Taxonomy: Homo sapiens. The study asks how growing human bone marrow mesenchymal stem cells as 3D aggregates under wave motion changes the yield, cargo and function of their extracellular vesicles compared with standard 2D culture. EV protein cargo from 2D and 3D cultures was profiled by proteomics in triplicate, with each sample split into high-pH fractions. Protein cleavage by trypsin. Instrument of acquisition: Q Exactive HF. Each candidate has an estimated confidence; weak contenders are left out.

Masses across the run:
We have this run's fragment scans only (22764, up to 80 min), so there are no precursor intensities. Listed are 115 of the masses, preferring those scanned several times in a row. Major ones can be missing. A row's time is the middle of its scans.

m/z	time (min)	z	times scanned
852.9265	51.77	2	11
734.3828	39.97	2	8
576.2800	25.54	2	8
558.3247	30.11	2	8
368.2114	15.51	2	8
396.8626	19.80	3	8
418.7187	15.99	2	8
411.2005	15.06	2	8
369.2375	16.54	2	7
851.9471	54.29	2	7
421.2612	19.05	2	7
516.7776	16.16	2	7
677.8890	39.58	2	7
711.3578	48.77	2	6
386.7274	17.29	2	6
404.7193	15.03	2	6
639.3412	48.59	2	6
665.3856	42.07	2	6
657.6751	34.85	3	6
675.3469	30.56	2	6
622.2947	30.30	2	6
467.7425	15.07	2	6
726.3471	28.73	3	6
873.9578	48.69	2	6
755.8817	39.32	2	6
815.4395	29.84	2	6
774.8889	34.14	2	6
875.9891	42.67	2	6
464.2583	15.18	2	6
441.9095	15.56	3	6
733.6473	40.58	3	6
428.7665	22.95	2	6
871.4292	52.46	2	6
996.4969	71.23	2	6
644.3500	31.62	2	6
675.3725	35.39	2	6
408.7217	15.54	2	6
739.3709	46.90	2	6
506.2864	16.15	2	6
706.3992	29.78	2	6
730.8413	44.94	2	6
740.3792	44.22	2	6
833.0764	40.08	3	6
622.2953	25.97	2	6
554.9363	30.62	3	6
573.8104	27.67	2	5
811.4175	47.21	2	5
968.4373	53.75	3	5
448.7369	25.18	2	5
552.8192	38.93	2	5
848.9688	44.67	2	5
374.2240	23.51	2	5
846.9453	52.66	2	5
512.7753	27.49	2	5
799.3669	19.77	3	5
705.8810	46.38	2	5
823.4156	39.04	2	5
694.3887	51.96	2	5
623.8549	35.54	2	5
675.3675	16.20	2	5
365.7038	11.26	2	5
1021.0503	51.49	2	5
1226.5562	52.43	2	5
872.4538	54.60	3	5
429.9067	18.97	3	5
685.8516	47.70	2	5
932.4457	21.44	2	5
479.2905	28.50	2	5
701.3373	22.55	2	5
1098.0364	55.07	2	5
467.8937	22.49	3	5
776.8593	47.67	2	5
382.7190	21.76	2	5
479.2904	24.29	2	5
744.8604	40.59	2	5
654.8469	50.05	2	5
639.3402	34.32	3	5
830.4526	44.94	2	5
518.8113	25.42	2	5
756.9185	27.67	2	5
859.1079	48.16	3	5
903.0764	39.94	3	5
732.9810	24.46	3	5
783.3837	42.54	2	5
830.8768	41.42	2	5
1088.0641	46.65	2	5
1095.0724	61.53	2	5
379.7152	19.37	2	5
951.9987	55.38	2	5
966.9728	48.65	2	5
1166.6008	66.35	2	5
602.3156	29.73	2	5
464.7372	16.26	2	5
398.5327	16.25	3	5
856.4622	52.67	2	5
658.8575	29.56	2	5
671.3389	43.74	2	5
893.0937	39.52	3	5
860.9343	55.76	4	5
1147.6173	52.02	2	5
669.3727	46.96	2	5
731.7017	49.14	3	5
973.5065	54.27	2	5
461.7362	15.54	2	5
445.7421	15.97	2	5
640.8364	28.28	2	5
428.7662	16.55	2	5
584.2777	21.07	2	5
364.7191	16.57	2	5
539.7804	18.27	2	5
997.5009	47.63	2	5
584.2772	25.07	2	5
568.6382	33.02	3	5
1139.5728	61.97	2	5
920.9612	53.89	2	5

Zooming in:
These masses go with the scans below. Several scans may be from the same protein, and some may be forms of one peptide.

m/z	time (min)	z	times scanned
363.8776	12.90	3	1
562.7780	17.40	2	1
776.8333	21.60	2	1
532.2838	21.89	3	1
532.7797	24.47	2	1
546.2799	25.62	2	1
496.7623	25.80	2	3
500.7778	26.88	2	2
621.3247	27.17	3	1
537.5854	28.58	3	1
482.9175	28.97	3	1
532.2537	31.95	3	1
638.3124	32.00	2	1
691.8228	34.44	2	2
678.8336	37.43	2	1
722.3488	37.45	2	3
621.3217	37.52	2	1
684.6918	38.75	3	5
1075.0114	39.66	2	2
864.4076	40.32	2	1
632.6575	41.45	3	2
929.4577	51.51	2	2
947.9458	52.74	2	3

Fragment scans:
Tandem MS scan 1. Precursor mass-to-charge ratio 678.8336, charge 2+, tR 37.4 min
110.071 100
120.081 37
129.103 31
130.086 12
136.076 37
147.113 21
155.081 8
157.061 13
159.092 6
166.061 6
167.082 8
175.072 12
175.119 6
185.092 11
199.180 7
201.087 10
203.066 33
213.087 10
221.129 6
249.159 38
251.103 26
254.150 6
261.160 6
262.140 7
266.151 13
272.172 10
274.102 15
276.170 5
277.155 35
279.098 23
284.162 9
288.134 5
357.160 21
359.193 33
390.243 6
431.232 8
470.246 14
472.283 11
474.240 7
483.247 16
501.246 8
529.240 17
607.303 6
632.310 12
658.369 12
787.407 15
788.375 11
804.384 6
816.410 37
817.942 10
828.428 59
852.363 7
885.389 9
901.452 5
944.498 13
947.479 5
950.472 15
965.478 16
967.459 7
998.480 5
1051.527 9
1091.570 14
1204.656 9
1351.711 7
Candidate peptides:
- DYIHPVC[+57.0215]LPDK, probability 99%
From: Prothrombin (F2, P00735, Bos taurus), a common contaminant
Fragment assignments: 110.071 (imm(H)), 828.428 (y(7)), 249.159 (int YI-CO), 136.076 (imm(Y)), 277.155 (int YI), 359.193 (y(3)), 129.103 (y(1)-H2O), 251.103 (a(2)), 279.098 (b(2)), 147.113 (y(1)), 357.160 (int PVC[+57.0215]), 529.240 (b(4)), 965.478 (y(8)), 483.247 (y(8)++), 470.246 (int PVC[+57.0215]L), 130.086 (y(1)-NH3), 632.310 (y(5)), 185.092 (int PD-CO), 213.087 (int PD), 885.389 (b(7)), 501.246 (a(4)), 262.140 (y(2)), 474.240 (y(8)-H2O++), 998.480 (b(8)), 947.479 (y(8)-H2O)

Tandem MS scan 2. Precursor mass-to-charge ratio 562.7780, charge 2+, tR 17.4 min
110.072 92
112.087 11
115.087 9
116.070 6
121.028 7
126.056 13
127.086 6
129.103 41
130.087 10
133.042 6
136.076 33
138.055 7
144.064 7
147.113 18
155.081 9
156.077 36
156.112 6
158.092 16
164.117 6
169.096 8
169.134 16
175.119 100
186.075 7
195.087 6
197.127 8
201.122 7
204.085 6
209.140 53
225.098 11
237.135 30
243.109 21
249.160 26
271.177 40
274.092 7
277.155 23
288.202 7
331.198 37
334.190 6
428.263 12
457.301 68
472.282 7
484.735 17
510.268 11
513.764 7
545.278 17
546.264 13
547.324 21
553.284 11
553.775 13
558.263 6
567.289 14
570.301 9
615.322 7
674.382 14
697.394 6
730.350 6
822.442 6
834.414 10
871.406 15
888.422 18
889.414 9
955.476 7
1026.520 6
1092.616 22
Candidate peptides:
- HVSAYGPGLSH, probability 99%
From: Filamin-C (FLNC, Q14315)
Fragment assignments: 110.072 (imm(H)), 209.140 (a(2)), 156.077 (y(1)), 136.076 (imm(Y)), 237.135 (b(2)), 243.109 (y(2)), 888.422 (y(9)), 567.289 (y(6)), 553.775 (precursor-H2O++), 510.268 (y(5)), 225.098 (y(2)-H2O), 730.350 (y(7)), 558.263 (b(5))

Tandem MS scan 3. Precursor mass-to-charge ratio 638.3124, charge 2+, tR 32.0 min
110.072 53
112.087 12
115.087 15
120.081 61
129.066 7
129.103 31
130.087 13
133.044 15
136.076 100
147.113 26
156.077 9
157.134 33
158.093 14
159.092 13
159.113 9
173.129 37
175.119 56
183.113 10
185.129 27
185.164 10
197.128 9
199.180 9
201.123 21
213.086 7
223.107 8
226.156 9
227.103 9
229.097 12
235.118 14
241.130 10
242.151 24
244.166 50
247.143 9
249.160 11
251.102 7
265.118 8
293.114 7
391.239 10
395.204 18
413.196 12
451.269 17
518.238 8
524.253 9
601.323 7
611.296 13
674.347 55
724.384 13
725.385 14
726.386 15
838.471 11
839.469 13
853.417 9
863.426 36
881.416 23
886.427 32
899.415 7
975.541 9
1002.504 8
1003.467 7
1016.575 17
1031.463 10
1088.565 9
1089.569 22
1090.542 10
Candidate peptides:
- ADHLMLAEGYR, probability 90%
From: Cbp/p300-interacting transactivator 4 (CITED4, Q96RK1)
Fragment assignments: 136.076 (imm(Y)), 175.119 (y(1)), 110.072 (imm(H)), 881.416 (b(8)), 1089.569 (y(9)), 395.204 (y(3)), 158.093 (y(1)-NH3), 112.087 (imm(R-NH3)), 524.253 (y(4))

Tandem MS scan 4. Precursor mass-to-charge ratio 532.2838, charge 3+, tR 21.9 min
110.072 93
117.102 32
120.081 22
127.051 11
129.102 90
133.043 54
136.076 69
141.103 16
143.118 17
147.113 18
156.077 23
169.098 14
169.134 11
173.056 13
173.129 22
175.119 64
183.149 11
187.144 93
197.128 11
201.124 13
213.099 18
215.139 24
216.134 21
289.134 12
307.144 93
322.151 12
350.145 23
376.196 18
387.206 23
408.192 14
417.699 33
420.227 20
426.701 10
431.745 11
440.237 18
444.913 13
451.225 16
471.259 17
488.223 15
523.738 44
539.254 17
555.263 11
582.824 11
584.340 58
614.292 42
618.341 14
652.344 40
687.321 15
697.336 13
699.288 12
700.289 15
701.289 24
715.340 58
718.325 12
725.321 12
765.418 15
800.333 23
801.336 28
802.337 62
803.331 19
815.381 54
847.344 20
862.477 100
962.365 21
Candidate peptides:
- KGDVALPVPYDHQR, probability 99%
From: Platelet-derived growth factor receptor beta (PDGFRB, P09619)
Fragment assignments: 110.072 (imm(H)), 136.076 (imm(Y)), 175.119 (y(1)), 584.340 (b(6)), 815.381 (y(6)), 440.237 (y(3)), 471.259 (b(5)), 169.098 (b(2)-NH3), 408.192 (y(6)++), 718.325 (y(5)), 555.263 (y(4))

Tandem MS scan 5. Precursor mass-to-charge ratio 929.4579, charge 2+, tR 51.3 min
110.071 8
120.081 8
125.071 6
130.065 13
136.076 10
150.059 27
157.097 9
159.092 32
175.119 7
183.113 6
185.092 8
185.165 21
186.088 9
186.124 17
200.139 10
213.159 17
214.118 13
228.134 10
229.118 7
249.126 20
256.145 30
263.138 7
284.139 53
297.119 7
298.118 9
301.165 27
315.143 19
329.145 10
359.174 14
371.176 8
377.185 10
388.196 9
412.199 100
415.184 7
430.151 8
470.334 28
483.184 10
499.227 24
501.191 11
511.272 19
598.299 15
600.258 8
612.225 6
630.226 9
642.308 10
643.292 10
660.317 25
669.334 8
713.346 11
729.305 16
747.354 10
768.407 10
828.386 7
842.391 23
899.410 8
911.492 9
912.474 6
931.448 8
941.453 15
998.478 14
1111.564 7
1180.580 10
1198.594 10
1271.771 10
Candidate peptides:
- IVEGQDAEVGLSPWQVM, probability 99%
From: Prothrombin (F2, P00735, Bos taurus), a common contaminant
Fragment assignments: 412.199 (int PWQ), 159.092 (imm(W)), 150.059 (y(1)), 660.317 (y(5)), 499.227 (int SPWQ), 842.391 (b(8)), 185.165 (a(2)), 249.126 (y(2)), 213.159 (b(2)), 941.453 (b(9)), 359.174 (y(3)-H2O), 998.478 (b(10)), 713.346 (b(7)), 642.308 (b(6)), 1180.580 (b(12)-H2O), 643.292 (y(5)-NH3), 747.354 (y(6)), 1198.594 (b(12)), 377.185 (y(3)), 1111.564 (b(11)), 415.184 (int DAEV)

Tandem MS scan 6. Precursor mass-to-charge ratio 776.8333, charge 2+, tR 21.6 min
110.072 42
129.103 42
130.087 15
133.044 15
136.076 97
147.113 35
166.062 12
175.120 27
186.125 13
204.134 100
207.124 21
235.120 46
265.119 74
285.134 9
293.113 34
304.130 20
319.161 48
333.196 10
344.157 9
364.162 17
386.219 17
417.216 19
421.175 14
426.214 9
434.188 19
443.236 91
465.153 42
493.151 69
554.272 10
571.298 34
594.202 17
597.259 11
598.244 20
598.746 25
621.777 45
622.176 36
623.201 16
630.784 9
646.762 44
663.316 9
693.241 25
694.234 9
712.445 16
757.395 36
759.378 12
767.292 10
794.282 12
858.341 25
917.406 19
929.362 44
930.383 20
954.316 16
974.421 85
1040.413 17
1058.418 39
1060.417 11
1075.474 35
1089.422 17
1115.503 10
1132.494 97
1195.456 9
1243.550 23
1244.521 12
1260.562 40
Candidate peptides:
- YEQGTGC[+57.0215]WQGPNR, probability 99%
From: Glucosidase 2 subunit beta (PRKCSH, P14314)
Fragment assignments: 136.076 (imm(Y)), 1132.494 (y(10)), 443.236 (y(4)), 974.421 (y(8)), 265.119 (a(2)), 621.777 (y(11)-H2O++), 1260.562 (y(11)), 1075.474 (y(9)), 293.113 (b(2)), 571.298 (y(5)), 175.120 (y(1)), 1243.550 (y(11)-NH3), 917.406 (y(7)), 386.219 (y(3)), 133.044 (imm(C(cam))), 421.175 (b(3)), 554.272 (y(5)-NH3), 344.157 (int QGTG), 426.214 (y(4)-NH3), 630.784 (y(11)++)

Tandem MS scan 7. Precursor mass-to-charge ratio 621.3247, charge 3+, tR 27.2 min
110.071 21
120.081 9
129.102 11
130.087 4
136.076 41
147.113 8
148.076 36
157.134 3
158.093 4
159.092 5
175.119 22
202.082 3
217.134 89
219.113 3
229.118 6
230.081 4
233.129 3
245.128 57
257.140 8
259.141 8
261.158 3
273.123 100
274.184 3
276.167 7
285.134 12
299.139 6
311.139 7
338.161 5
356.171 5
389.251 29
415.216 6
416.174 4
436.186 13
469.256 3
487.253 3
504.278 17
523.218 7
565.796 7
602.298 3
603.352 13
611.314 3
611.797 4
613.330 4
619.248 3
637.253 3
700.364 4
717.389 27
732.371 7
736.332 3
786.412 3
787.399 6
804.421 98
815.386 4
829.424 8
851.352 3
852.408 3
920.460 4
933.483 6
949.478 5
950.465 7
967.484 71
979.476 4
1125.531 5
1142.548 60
Candidate peptides:
- ALQNHVGEALPPEMVTR, probability 85%
- something else, probability 15%
From: MTOR-associated protein MEAK7 (MEAK7, Q6P9B6)
Fragment assignments: 245.128 (y(4)-NH3++), 175.119 (y(1)), 110.071 (imm(H)), 259.141 (y(2)-NH3), 829.424 (y(7)), 276.167 (y(2)), 732.371 (y(6)), 565.796 (b(11)++), 415.216 (y(7)++), 920.460 (b(9)), 158.093 (y(1)-NH3), 157.134 (a(2))

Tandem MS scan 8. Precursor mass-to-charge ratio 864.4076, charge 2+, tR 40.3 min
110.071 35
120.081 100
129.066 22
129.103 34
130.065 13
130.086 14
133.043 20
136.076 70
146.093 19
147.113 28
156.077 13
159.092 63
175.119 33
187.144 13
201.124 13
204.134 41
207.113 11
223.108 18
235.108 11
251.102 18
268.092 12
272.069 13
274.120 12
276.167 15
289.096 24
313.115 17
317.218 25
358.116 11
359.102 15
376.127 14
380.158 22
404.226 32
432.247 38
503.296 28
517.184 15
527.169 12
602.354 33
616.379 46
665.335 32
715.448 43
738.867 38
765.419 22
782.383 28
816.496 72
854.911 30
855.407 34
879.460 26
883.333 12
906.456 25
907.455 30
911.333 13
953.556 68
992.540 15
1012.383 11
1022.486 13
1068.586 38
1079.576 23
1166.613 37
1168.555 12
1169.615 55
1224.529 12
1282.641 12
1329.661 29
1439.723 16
Candidate peptides:
- QC[+57.0215]SWSSLNYGIDLGK, probability 99%
From: Collagen triple helix repeat-containing protein 1 (CTHRC1, Q96CG8)
Fragment assignments: 136.076 (imm(Y)), 159.092 (imm(W)), 204.134 (y(2)), 432.247 (y(4)), 1166.613 (y(11)), 855.407 (precursor-H2O++), 129.103 (y(1)-H2O), 602.354 (y(6)), 147.113 (y(1)), 879.460 (y(8)), 317.218 (y(3)), 289.096 (b(2)), 1079.576 (y(10)), 765.419 (y(7)), 133.043 (imm(C(cam))), 1439.723 (y(13)), 992.540 (y(9)), 359.102 (b(3)-NH3), 376.127 (b(3)), 130.086 (y(1)-NH3), 272.069 (b(2)-NH3), 358.116 (b(3)-H2O)
Probably mixed in: YSFC[+57.0215]TDHTVLVQTR (2+), giving 175.119 (y(1)), 251.102 (b(2)), 276.167 (y(2)), 404.226 (y(3)), 503.296 (y(4)), 616.379 (y(5)), 715.448 (y(6)), 816.496 (y(7)), 911.333 (b(7)), 953.556 (y(8)), 1012.383 (b(8)), 1068.586 (y(9)), 1329.661 (y(11))

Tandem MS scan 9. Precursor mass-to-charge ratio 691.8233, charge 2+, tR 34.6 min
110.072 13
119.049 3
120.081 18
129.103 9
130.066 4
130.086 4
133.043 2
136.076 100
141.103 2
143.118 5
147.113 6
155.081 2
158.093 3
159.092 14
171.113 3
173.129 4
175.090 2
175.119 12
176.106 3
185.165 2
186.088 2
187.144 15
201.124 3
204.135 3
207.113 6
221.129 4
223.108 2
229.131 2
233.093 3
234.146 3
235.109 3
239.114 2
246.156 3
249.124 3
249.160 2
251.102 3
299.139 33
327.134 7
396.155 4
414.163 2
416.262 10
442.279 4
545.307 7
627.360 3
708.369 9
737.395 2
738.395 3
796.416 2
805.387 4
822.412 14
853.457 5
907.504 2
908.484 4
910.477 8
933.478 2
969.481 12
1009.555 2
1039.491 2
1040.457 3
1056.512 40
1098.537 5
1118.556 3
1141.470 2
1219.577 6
Candidate peptides:
- YYSFNYEGIAR, probability 99%
From: Ectonucleotide pyrophosphatase/phosphodiesterase family member 1 (ENPP1, P22413)
Fragment assignments: 136.076 (imm(Y)), 1056.512 (y(9)), 299.139 (a(2)), 120.081 (imm(F)), 822.412 (y(7)), 175.119 (y(1)), 969.481 (y(8)), 416.262 (y(4)), 708.369 (y(6)), 545.307 (y(5)), 327.134 (b(2)), 207.113 (int SF-CO), 1219.577 (y(10)), 143.118 (int GI-CO), 396.155 (b(3)-H2O), 805.387 (y(7)-NH3), 171.113 (int GI), 246.156 (y(2)), 251.102 (int YS), 233.093 (int YS-H2O), 235.109 (int SF), 158.093 (y(1)-NH3), 229.131 (y(2)-NH3), 1039.491 (y(9)-NH3), 223.108 (int YS-CO), 414.163 (b(3))

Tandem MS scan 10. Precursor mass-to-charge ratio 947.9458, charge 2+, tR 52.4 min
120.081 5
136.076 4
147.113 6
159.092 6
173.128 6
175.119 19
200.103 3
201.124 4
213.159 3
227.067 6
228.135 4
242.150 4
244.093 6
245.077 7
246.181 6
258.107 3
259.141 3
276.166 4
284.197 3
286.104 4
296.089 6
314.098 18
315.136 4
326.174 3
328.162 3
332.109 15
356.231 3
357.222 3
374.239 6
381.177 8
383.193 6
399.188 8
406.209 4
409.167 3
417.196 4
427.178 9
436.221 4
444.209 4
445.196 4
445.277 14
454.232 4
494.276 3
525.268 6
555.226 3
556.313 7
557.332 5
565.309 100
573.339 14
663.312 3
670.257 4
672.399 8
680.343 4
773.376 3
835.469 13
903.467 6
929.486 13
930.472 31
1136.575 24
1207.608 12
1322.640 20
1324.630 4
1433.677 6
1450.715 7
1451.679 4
Candidate peptides:
- EDSLQDAWDYVQAQVK, probability 99%
From: CD82 antigen (CD82, P27701)
Fragment assignments: 1136.575 (y(9)), 1322.640 (y(11)), 314.098 (b(3)-H2O), 332.109 (b(3)), 573.339 (y(5)), 445.277 (y(4)), 835.469 (y(7)), 1207.608 (y(10)), 427.178 (b(4)-H2O), 672.399 (y(6)), 245.077 (b(2)), 556.313 (y(5)-NH3), 1433.677 (y(12)-NH3), 244.093 (int QD), 173.128 (int SL-CO), 147.113 (y(1)), 159.092 (imm(W)), 374.239 (y(3)), 246.181 (y(2)), 227.067 (b(2)-H2O), 136.076 (imm(Y)), 201.124 (int SL), 445.196 (b(4)), 444.209 (int DSLQ), 242.150 (int LQ), 228.135 (int VQ), 417.196 (a(4)), 328.162 (int QAQ), 356.231 (y(3)-H2O), 200.103 (int QA)

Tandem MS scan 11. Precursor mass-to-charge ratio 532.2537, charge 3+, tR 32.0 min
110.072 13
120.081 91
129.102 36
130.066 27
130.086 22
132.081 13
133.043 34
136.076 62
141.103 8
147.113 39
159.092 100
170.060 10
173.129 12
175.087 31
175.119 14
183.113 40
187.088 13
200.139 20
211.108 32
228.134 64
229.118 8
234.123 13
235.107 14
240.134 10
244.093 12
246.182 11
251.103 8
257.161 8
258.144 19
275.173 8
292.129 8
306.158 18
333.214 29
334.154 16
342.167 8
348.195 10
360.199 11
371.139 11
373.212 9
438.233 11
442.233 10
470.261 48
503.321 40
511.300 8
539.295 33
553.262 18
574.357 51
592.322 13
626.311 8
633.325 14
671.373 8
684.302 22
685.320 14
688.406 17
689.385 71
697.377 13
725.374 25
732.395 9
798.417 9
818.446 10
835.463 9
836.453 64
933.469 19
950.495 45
Candidate peptides:
- VGRPEWWMDYQK, probability 99%
From: Proenkephalin-A (PENK, P01210)
Fragment assignments: 159.092 (imm(W)), 136.076 (imm(Y)), 147.113 (y(1)), 129.102 (a(2)), 539.295 (b(5)), 211.108 (y(3)-NH3++), 725.374 (b(6)), 684.302 (y(5)), 130.086 (y(1)-NH3), 258.144 (y(2)-NH3), 553.262 (y(4)), 697.377 (a(6)), 438.233 (y(3)), 257.161 (y(2)-H2O), 511.300 (a(5)), 275.173 (y(2))

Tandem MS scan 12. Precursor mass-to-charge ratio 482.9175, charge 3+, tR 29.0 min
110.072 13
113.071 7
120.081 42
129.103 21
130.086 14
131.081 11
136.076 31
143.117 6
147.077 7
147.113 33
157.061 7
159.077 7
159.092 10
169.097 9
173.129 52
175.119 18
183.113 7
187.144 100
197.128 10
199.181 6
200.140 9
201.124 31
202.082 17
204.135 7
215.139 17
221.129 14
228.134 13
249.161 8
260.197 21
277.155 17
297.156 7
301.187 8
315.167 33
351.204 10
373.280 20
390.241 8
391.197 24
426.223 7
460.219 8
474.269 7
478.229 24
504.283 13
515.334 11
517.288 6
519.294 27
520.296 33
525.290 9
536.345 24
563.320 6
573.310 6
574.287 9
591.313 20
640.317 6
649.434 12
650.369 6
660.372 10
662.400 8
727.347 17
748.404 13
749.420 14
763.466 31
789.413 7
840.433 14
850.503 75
Candidate peptides:
- GTTFSILSDVHNR, probability 90%
From: Cell migration-inducing and hyaluronan-binding protein (CEMIP, Q8WUJ3)
Fragment assignments: 120.081 (imm(F)), 175.119 (y(1)), 727.347 (y(6)), 840.433 (y(7)), 110.072 (imm(H)), 131.081 (a(2)), 525.290 (y(4)), 159.077 (b(2)), 789.413 (b(8)-H2O), 426.223 (y(3)), 640.317 (y(5))

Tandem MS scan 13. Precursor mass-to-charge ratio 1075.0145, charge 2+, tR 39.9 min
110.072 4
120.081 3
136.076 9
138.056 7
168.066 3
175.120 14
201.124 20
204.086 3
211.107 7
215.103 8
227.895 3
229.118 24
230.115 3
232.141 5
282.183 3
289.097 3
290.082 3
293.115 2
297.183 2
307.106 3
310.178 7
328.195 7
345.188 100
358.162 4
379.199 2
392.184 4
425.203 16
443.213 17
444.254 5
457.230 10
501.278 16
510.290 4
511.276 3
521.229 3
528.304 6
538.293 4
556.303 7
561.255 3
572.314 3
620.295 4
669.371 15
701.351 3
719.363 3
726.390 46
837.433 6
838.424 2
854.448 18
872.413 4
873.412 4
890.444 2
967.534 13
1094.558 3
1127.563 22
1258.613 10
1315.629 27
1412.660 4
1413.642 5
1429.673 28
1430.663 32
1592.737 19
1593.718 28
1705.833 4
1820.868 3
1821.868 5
Candidate peptides:
- EVVDLYNGMC[+57.0215]LQGPAGVP[+15.9949]GR via the M+1 peak, probability 99%
From: Collagen triple helix repeat-containing protein 1 (CTHRC1, Q96CG8)
Fragment assignments: 345.188 (y(3)), 726.390 (y(8)), 1429.673 (y(14)), 1315.629 (y(13)), 229.118 (b(2)), 1127.563 (y(11)), 201.124 (a(2)), 1592.737 (y(15)), 854.448 (y(9)), 443.213 (b(4)), 501.278 (y(5)), 425.203 (b(4)-H2O), 669.371 (y(7)), 175.120 (y(1)), 967.534 (y(10)), 1258.613 (y(12)), 136.076 (imm(Y)), 215.103 (int VD), 211.107 (b(2)-H2O), 310.178 (b(3)-H2O), 556.303 (b(5)), 837.433 (y(9)-NH3), 528.304 (a(5)), 232.141 (y(2)), 1821.868 (y(17) M+1), 444.254 (y(4)), 392.184 (int DLY), 873.412 (b(8)-NH3), 872.413 (b(8)-H2O), 1705.833 (y(16)), 538.293 (b(5)-H2O), 1412.660 (y(14)-NH3), 701.351 (b(6)-H2O), 1820.868 (y(17)), 719.363 (b(6)), 572.314 (y(6))

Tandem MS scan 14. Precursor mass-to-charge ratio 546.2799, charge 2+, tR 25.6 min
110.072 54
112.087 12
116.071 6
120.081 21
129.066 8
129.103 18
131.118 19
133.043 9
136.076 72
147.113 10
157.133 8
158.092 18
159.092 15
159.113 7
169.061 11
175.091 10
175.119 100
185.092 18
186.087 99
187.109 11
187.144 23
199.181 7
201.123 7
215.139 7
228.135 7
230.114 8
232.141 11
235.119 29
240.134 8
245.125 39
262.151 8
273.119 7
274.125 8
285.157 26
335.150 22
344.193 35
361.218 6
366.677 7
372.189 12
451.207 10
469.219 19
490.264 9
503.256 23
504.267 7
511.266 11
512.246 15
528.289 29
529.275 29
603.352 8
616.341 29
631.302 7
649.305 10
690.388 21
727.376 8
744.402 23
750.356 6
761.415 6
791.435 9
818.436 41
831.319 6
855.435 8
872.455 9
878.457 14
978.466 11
Candidate peptides:
- LC[+57.0215]GASLISDR, probability 99%
From: Prothrombin (F2, P00735, Bos taurus), a common contaminant
Fragment assignments: 175.119 (y(1)), 818.436 (y(8)), 744.402 (y(7)-NH3), 690.388 (y(6)), 158.092 (y(1)-NH3), 112.087 (imm(R-NH3)), 978.466 (y(9)), 133.043 (imm(C(cam))), 490.264 (y(4)), 274.125 (b(2)), 603.352 (y(5)), 273.119 (y(2)-NH3), 761.415 (y(7))

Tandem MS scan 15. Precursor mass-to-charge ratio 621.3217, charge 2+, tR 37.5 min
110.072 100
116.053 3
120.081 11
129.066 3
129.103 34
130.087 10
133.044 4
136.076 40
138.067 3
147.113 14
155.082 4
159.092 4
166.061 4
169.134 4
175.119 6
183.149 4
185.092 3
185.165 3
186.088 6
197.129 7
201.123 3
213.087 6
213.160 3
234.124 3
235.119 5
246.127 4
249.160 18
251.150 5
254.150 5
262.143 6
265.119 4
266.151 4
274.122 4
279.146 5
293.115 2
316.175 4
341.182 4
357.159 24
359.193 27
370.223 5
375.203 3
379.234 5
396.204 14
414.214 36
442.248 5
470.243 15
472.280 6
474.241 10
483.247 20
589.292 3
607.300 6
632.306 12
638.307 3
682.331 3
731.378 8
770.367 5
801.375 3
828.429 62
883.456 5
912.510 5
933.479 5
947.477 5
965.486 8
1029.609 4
Relative to scan 1, the neutral mass is about 115.02 Da lighter. The peaks in common include that scan's y(1), y(2), y(3), y(5), y(7), y(8) and y(8)++. Shifted by that mass: that scan's b(4) to 414.214 (b(3) here), b(7) to 770.367 (b(6) here), b(8) to 883.456 (b(7) here).
Candidate peptides:
- YIHPVC[+57.0215]LPDK, probability 99%
From: Prothrombin (F2, P00735, Bos taurus), a common contaminant
Fragment assignments: 110.072 (imm(H)), 828.429 (y(7)), 136.076 (imm(Y)), 414.214 (b(3)), 129.103 (y(1)-H2O), 359.193 (y(3)), 357.159 (int PVC[+57.0215]), 483.247 (y(8)++), 249.160 (a(2)), 470.243 (int PVC[+57.0215]L), 147.113 (y(1)), 396.204 (b(3)-H2O), 632.306 (y(5)), 130.087 (y(1)-NH3), 474.241 (y(8)-H2O++), 731.378 (y(6)), 965.486 (y(8)), 197.129 (int PV), 472.280 (y(4)), 262.143 (y(2)), 213.087 (int PD), 235.119 (int HP), 251.150 (int IH), 947.477 (y(8)-H2O), 883.456 (b(7)), 770.367 (b(6)), 169.134 (int PV-CO), 246.127 (int C[+57.0215]L-CO), 341.182 (y(3)-H2O), 274.122 (int C[+57.0215]L), 133.044 (imm(C(cam))), 185.092 (int PD-CO)

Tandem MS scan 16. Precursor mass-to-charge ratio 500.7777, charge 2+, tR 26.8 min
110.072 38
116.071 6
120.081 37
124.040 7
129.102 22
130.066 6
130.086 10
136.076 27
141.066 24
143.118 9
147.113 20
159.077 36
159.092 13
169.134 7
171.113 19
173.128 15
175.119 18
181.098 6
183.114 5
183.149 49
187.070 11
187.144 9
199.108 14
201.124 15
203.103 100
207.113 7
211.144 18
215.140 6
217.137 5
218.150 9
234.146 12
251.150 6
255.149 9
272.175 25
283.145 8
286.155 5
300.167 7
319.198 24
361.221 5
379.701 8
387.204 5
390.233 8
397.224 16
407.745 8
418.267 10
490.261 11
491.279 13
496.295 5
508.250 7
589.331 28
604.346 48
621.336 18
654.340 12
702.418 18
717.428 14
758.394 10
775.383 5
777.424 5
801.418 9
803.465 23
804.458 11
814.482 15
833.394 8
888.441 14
Candidate peptides:
- GEPIWVTAK, probability 99%
From: Ectonucleotide pyrophosphatase/phosphodiesterase family member 1 (ENPP1, P22413)
Fragment assignments: 604.346 (y(5)), 159.077 (a(2)), 319.198 (y(3)), 129.102 (y(1)-H2O), 147.113 (y(1)), 397.224 (int PIW), 201.124 (y(2)-NH3), 814.482 (y(7)), 717.428 (y(6)), 159.092 (imm(W)), 187.070 (b(2)), 418.267 (y(4)), 130.086 (y(1)-NH3), 218.150 (y(2)), 407.745 (y(7)++), 496.295 (int PIWV), 387.204 (int WVT)

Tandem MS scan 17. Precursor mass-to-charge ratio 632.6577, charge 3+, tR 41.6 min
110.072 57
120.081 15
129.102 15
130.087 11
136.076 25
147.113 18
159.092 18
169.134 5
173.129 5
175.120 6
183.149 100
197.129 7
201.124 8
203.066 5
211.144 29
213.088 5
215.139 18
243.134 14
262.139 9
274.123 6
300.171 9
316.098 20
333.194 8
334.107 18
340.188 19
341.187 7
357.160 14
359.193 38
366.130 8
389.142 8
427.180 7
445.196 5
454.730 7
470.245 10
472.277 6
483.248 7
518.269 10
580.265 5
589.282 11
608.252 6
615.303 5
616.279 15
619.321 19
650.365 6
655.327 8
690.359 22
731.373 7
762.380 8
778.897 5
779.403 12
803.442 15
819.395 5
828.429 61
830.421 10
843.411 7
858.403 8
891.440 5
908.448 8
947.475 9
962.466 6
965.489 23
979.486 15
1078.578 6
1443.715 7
Relative to scan 1, this peptide measures about 539.30 Da heavier. Recurring here: that scan's y(1), y(2), y(3), y(7), y(8) and y(8)++.
Candidate peptides:
- PIELSDYIHPVC[+57.0215]LPDK, probability 99%
From: Prothrombin (F2, P00735, Bos taurus), a common contaminant
Fragment assignments: 183.149 (a(2)), 828.429 (y(7)), 110.072 (imm(H)), 359.193 (y(3)), 211.144 (b(2)), 136.076 (imm(Y)), 965.489 (y(8)), 340.188 (b(3)), 215.139 (int IE-CO), 147.113 (y(1)), 129.102 (y(1)-H2O), 357.160 (int PVC[+57.0215]), 243.134 (int IE), 130.087 (y(1)-NH3), 470.245 (int PVC[+57.0215]L), 262.139 (y(2)), 947.475 (y(8)-H2O), 201.124 (int LS), 366.130 (int SDY), 655.327 (b(6)), 483.248 (y(8)++), 197.129 (int PV), 731.373 (y(6)), 843.411 (y(14)++), 1078.578 (y(9)), 472.277 (y(4)), 274.123 (int C[+57.0215]L), 169.134 (int PV-CO), 891.440 (y(15)-NH3++), 778.897 (y(13)++), 213.088 (int PD), 173.129 (int LS-CO), 203.066 (int SD), 445.196 (int ELSD)

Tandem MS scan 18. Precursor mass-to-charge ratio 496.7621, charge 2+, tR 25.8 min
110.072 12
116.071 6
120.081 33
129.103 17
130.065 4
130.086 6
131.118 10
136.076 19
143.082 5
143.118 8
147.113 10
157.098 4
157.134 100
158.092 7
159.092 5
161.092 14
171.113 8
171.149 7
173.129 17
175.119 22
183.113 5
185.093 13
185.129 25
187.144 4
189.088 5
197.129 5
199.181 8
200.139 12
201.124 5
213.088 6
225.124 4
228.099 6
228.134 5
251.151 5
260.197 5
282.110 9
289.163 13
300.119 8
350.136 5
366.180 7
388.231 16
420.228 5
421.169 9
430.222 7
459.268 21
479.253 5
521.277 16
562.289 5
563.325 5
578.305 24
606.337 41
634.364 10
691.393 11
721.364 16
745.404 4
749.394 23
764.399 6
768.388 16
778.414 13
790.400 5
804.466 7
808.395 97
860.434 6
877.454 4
Candidate peptides:
- AISDFAVGGR, probability 99%
From: Laminin subunit gamma-1 (LAMC1, P11047)
Fragment assignments: 157.134 (a(2)), 808.395 (y(8)), 606.337 (y(6)), 120.081 (imm(F)), 185.129 (b(2)), 175.119 (y(1)), 459.268 (y(5)), 129.103 (int VG-CO), 173.129 (int IS-CO), 388.231 (y(4)), 721.364 (y(7)), 289.163 (y(3)), 421.169 (int SDFA), 143.118 (int AV-CO), 171.113 (int AV), 158.092 (y(1)-NH3), 228.134 (int AVG), 350.136 (int SDF), 183.113 (int IS-H2O), 201.124 (int IS), 157.098 (int VG)

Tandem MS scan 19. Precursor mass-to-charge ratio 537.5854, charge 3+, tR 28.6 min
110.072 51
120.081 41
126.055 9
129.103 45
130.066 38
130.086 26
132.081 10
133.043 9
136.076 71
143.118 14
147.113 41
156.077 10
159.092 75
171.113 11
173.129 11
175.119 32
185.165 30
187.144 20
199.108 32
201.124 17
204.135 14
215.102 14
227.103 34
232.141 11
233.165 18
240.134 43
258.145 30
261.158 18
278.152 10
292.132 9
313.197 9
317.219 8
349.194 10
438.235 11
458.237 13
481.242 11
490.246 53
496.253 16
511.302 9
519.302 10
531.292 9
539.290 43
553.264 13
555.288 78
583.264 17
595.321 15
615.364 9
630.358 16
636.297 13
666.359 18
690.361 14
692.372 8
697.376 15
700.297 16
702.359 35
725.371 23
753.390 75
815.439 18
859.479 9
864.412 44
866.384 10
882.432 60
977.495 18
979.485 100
Relative to scan 11, this peptide measures about 16.00 Da heavier. The peaks in common include scan 11's b(5), b(6), y(1), y(3) and y(4). Shifted by that mass: scan 11's y(5) to 700.297.
Candidate peptides:
- VGRPEWWM[+15.9949]DYQK, probability 99%
From: Proenkephalin-A (PENK, P01210)
Fragment assignments: 159.092 (imm(W)), 136.076 (imm(Y)), 129.103 (a(2)), 539.290 (b(5)), 147.113 (y(1)), 258.145 (y(2)-NH3), 130.086 (y(1)-NH3), 725.371 (b(6)), 700.297 (y(5)), 697.376 (a(6)), 636.297 (y(5)-CH4SO), 553.264 (y(4)), 438.235 (y(3)), 511.302 (a(5)), 313.197 (b(3))

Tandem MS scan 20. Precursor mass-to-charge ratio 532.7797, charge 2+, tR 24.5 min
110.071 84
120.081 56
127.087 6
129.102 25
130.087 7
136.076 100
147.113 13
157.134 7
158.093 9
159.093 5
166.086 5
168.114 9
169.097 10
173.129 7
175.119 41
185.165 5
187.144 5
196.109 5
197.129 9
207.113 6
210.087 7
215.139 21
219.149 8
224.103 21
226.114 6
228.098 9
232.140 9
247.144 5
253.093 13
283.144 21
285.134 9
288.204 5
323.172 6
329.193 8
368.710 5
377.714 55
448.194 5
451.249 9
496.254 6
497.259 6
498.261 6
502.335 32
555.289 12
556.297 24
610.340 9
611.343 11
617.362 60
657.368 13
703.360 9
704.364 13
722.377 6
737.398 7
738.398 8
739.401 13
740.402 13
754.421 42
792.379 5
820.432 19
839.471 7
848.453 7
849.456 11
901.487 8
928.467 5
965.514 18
Candidate peptides:
- YFHDTLLR, probability 99%
From: Ectonucleotide pyrophosphatase/phosphodiesterase family member 1 (ENPP1, P22413)
Fragment assignments: 136.076 (imm(Y)), 110.071 (imm(H)), 617.362 (y(5)), 120.081 (imm(F)), 377.714 (y(6)++), 754.421 (y(6)), 175.119 (y(1)), 502.335 (y(4)), 215.139 (int TL), 283.144 (a(2)), 253.093 (int HD), 158.093 (y(1)-NH3), 451.249 (y(7)++), 285.134 (int FH), 197.129 (int TL-H2O), 901.487 (y(7)), 737.398 (y(6)-NH3), 187.144 (int TL-CO), 448.194 (b(3)), 368.710 (y(6)-H2O++), 288.204 (y(2))

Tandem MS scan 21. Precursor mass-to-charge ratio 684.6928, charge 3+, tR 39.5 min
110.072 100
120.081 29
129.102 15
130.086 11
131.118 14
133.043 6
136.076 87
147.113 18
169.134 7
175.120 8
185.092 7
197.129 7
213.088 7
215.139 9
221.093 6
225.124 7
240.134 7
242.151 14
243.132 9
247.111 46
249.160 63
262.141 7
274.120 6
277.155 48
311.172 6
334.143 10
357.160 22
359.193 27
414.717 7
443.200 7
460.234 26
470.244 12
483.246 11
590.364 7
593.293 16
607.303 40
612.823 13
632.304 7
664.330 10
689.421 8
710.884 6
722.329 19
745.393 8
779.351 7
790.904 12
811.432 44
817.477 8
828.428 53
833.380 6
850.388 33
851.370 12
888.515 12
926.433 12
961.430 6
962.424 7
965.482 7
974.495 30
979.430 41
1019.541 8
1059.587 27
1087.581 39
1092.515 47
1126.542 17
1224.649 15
Compared with scan 17, the neutral mass is about 156.11 Da heavier. Shared peaks include that scan's y(1), y(2), y(3), y(7), y(8) and y(8)++. Moved by the same mass: scan 17's b(6) to 811.432 (b(7) here).
Candidate peptides:
- RPIELSDYIHPVC[+57.0215]LPDK, probability 99%
From: Prothrombin (F2, P00735, Bos taurus), a common contaminant
Fragment assignments: 110.072 (imm(H)), 136.076 (imm(Y)), 828.428 (y(7)), 811.432 (b(7)), 1087.581 (b(9)), 974.495 (b(8)), 1059.587 (a(9)), 359.193 (y(3)), 357.160 (int PVC[+57.0215]), 147.113 (y(1)), 1224.649 (b(10)), 129.102 (y(1)-H2O), 612.823 (b(10)++), 790.904 (b(13)++), 470.244 (int PVC[+57.0215]L), 483.246 (y(8)++), 130.086 (y(1)-NH3), 175.120 (b(3)-H2O++), 169.134 (int PV-CO), 197.129 (int PV), 414.717 (y(7)++), 632.304 (y(5)), 262.141 (y(2)), 965.482 (y(8)), 213.088 (int PD), 240.134 (b(4)-NH3++), 185.092 (int PD-CO), 133.043 (imm(C(cam))), 274.120 (int C[+57.0215]L), 710.884 (b(12)++)
Probably mixed in: YLLEQDFPGMR (2+), giving 277.155 (b(2)), 460.234 (y(4)), 607.303 (y(5)), 722.329 (y(6)), 850.388 (y(7)), 979.430 (y(8)), 1092.515 (y(9))

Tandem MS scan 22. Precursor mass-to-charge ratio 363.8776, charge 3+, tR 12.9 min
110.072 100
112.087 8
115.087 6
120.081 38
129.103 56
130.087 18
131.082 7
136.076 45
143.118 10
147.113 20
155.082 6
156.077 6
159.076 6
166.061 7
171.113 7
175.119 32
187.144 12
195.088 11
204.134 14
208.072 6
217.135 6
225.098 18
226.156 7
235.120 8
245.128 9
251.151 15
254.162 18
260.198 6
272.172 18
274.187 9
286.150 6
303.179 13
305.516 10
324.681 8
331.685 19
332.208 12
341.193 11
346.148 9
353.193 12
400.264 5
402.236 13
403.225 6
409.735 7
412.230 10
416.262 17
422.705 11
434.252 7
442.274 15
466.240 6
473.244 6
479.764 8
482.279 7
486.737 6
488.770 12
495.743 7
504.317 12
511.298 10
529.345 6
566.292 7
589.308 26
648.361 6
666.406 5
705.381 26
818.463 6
Candidate peptides:
- IGTIGHVAHGK, probability 99%
From: Eukaryotic translation initiation factor 2 subunit 3B (EIF2S3B, Q2VIR3) (or a close relative)
Fragment assignments: 110.072 (imm(H)), 129.103 (y(1)-H2O), 705.381 (y(7)), 147.113 (y(1)), 130.087 (y(1)-NH3), 204.134 (y(2)), 488.770 (y(10)++), 353.193 (y(7)++), 341.193 (y(3)), 143.118 (a(2)), 511.298 (y(5)), 412.230 (y(4)), 324.681 (y(6)++), 479.764 (y(10)-H2O++), 409.735 (y(8)++), 171.113 (b(2)), 648.361 (y(6)), 818.463 (y(8))

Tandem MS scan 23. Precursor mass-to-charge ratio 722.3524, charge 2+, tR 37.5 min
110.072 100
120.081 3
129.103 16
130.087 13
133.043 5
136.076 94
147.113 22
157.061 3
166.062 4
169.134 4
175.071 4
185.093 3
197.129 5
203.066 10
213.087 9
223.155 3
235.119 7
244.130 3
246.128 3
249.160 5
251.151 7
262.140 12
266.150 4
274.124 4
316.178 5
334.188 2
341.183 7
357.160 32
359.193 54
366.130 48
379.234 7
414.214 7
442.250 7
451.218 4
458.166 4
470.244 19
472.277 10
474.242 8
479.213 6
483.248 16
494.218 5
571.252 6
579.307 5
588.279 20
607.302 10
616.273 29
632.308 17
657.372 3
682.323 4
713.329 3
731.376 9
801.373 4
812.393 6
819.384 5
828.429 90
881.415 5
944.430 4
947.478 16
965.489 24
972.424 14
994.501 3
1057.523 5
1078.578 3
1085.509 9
Relative to scan 1, this peptide measures about 87.04 Da heavier. Recurring here: scan 1's y(1), y(2), y(3), y(5), y(7), y(8) and y(8)++. Moved by the same mass: scan 1's b(2) to 366.130 (b(3) here), b(4) to 616.273 (b(5) here), b(7) to 972.424 (b(8) here), b(8) to 1085.509 (b(9) here).
Candidate peptides:
- SDYIHPVC[+57.0215]LPDK, probability 99%
From: Prothrombin (F2, P00735, Bos taurus), a common contaminant
Fragment assignments: 110.072 (imm(H)), 136.076 (imm(Y)), 828.429 (y(7)), 359.193 (y(3)), 366.130 (b(3)), 357.160 (int PVC[+57.0215]), 616.273 (b(5)), 965.489 (y(8)), 147.113 (y(1)), 588.279 (a(5)), 470.244 (int PVC[+57.0215]L), 632.308 (y(5)), 483.248 (y(8)++), 947.478 (y(8)-H2O), 129.103 (y(1)-H2O), 972.424 (b(8)), 130.087 (y(1)-NH3), 262.140 (y(2)), 472.277 (y(4)), 203.066 (b(2)), 731.376 (y(6)), 1085.509 (b(9)), 213.087 (int PD), 474.242 (y(8)-H2O++), 235.119 (int HP), 341.183 (y(3)-H2O), 251.151 (int IH), 414.214 (int YIH), 479.213 (b(4)), 812.393 (b(7)), 197.129 (int PV), 133.043 (imm(C(cam))), 494.218 (int HPVC[+57.0215]), 682.323 (int PVC[+57.0215]LPD), 944.430 (a(8)), 274.124 (int C[+57.0215]L), 169.134 (int PV-CO), 451.218 (a(4)), 175.071 (a(2)), 223.155 (int IH-CO), 1078.578 (y(9)), 185.093 (int PD-CO), 246.128 (int C[+57.0215]L-CO), 713.329 (b(6)), 244.130 (y(2)-H2O), 334.188 (int HPV)

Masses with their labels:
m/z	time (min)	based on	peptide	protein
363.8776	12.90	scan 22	IGTIGHVAHGK	EIF2S3B (or a close relative)
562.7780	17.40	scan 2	HVSAYGPGLSH	FLNC
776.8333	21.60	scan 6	YEQGTGC[+57.0215]WQGPNR	PRKCSH
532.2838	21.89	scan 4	KGDVALPVPYDHQR	PDGFRB
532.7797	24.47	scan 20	YFHDTLLR	ENPP1
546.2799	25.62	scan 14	LC[+57.0215]GASLISDR	F2 of Bos taurus, a contaminant
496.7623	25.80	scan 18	AISDFAVGGR	LAMC1
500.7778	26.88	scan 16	GEPIWVTAK	ENPP1
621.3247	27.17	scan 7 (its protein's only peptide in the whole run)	ALQNHVGEALPPEMVTR	MEAK7 (rests on one peptide)
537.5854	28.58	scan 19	VGRPEWWM[+15.9949]DYQK	PENK
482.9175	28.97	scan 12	GTTFSILSDVHNR	CEMIP
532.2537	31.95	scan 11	VGRPEWWMDYQK	PENK
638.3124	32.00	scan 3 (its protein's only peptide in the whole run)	ADHLMLAEGYR	CITED4 (rests on one peptide)
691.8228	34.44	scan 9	YYSFNYEGIAR	ENPP1
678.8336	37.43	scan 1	DYIHPVC[+57.0215]LPDK	F2 of Bos taurus, a contaminant
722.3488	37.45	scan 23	SDYIHPVC[+57.0215]LPDK	F2 of Bos taurus, a contaminant
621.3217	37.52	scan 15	YIHPVC[+57.0215]LPDK	F2 of Bos taurus, a contaminant
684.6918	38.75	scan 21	RPIELSDYIHPVC[+57.0215]LPDK	F2 of Bos taurus, a contaminant
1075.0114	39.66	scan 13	EVVDLYNGMC[+57.0215]LQGPAGVP[+15.9949]GR via the M+1 peak	CTHRC1
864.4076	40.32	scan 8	QC[+57.0215]SWSSLNYGIDLGK	CTHRC1
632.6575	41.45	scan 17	PIELSDYIHPVC[+57.0215]LPDK	F2 of Bos taurus, a contaminant
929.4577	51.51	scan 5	IVEGQDAEVGLSPWQVM	F2 of Bos taurus, a contaminant
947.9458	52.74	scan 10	EDSLQDAWDYVQAQVK	CD82

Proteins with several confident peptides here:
- Scans 1, 5, 14, 15, 17, 21 and 23: 7 peptides of Prothrombin (F2, P00735, Bos taurus), a common contaminant. These scans cover residues 367-383, 393-402 and 473-489 of its 625 residues.
- Scans 8 and 13: 2 peptides of Collagen triple helix repeat-containing protein 1 (CTHRC1, Q96CG8). These scans cover residues 46-65 and 108-122 of its 243 residues.
- Scans 9, 16 and 20: 3 peptides of Ectonucleotide pyrophosphatase/phosphodiesterase family member 1 (ENPP1, P22413). These scans cover residues 303-311, 466-476 and 775-782 of its 925 residues.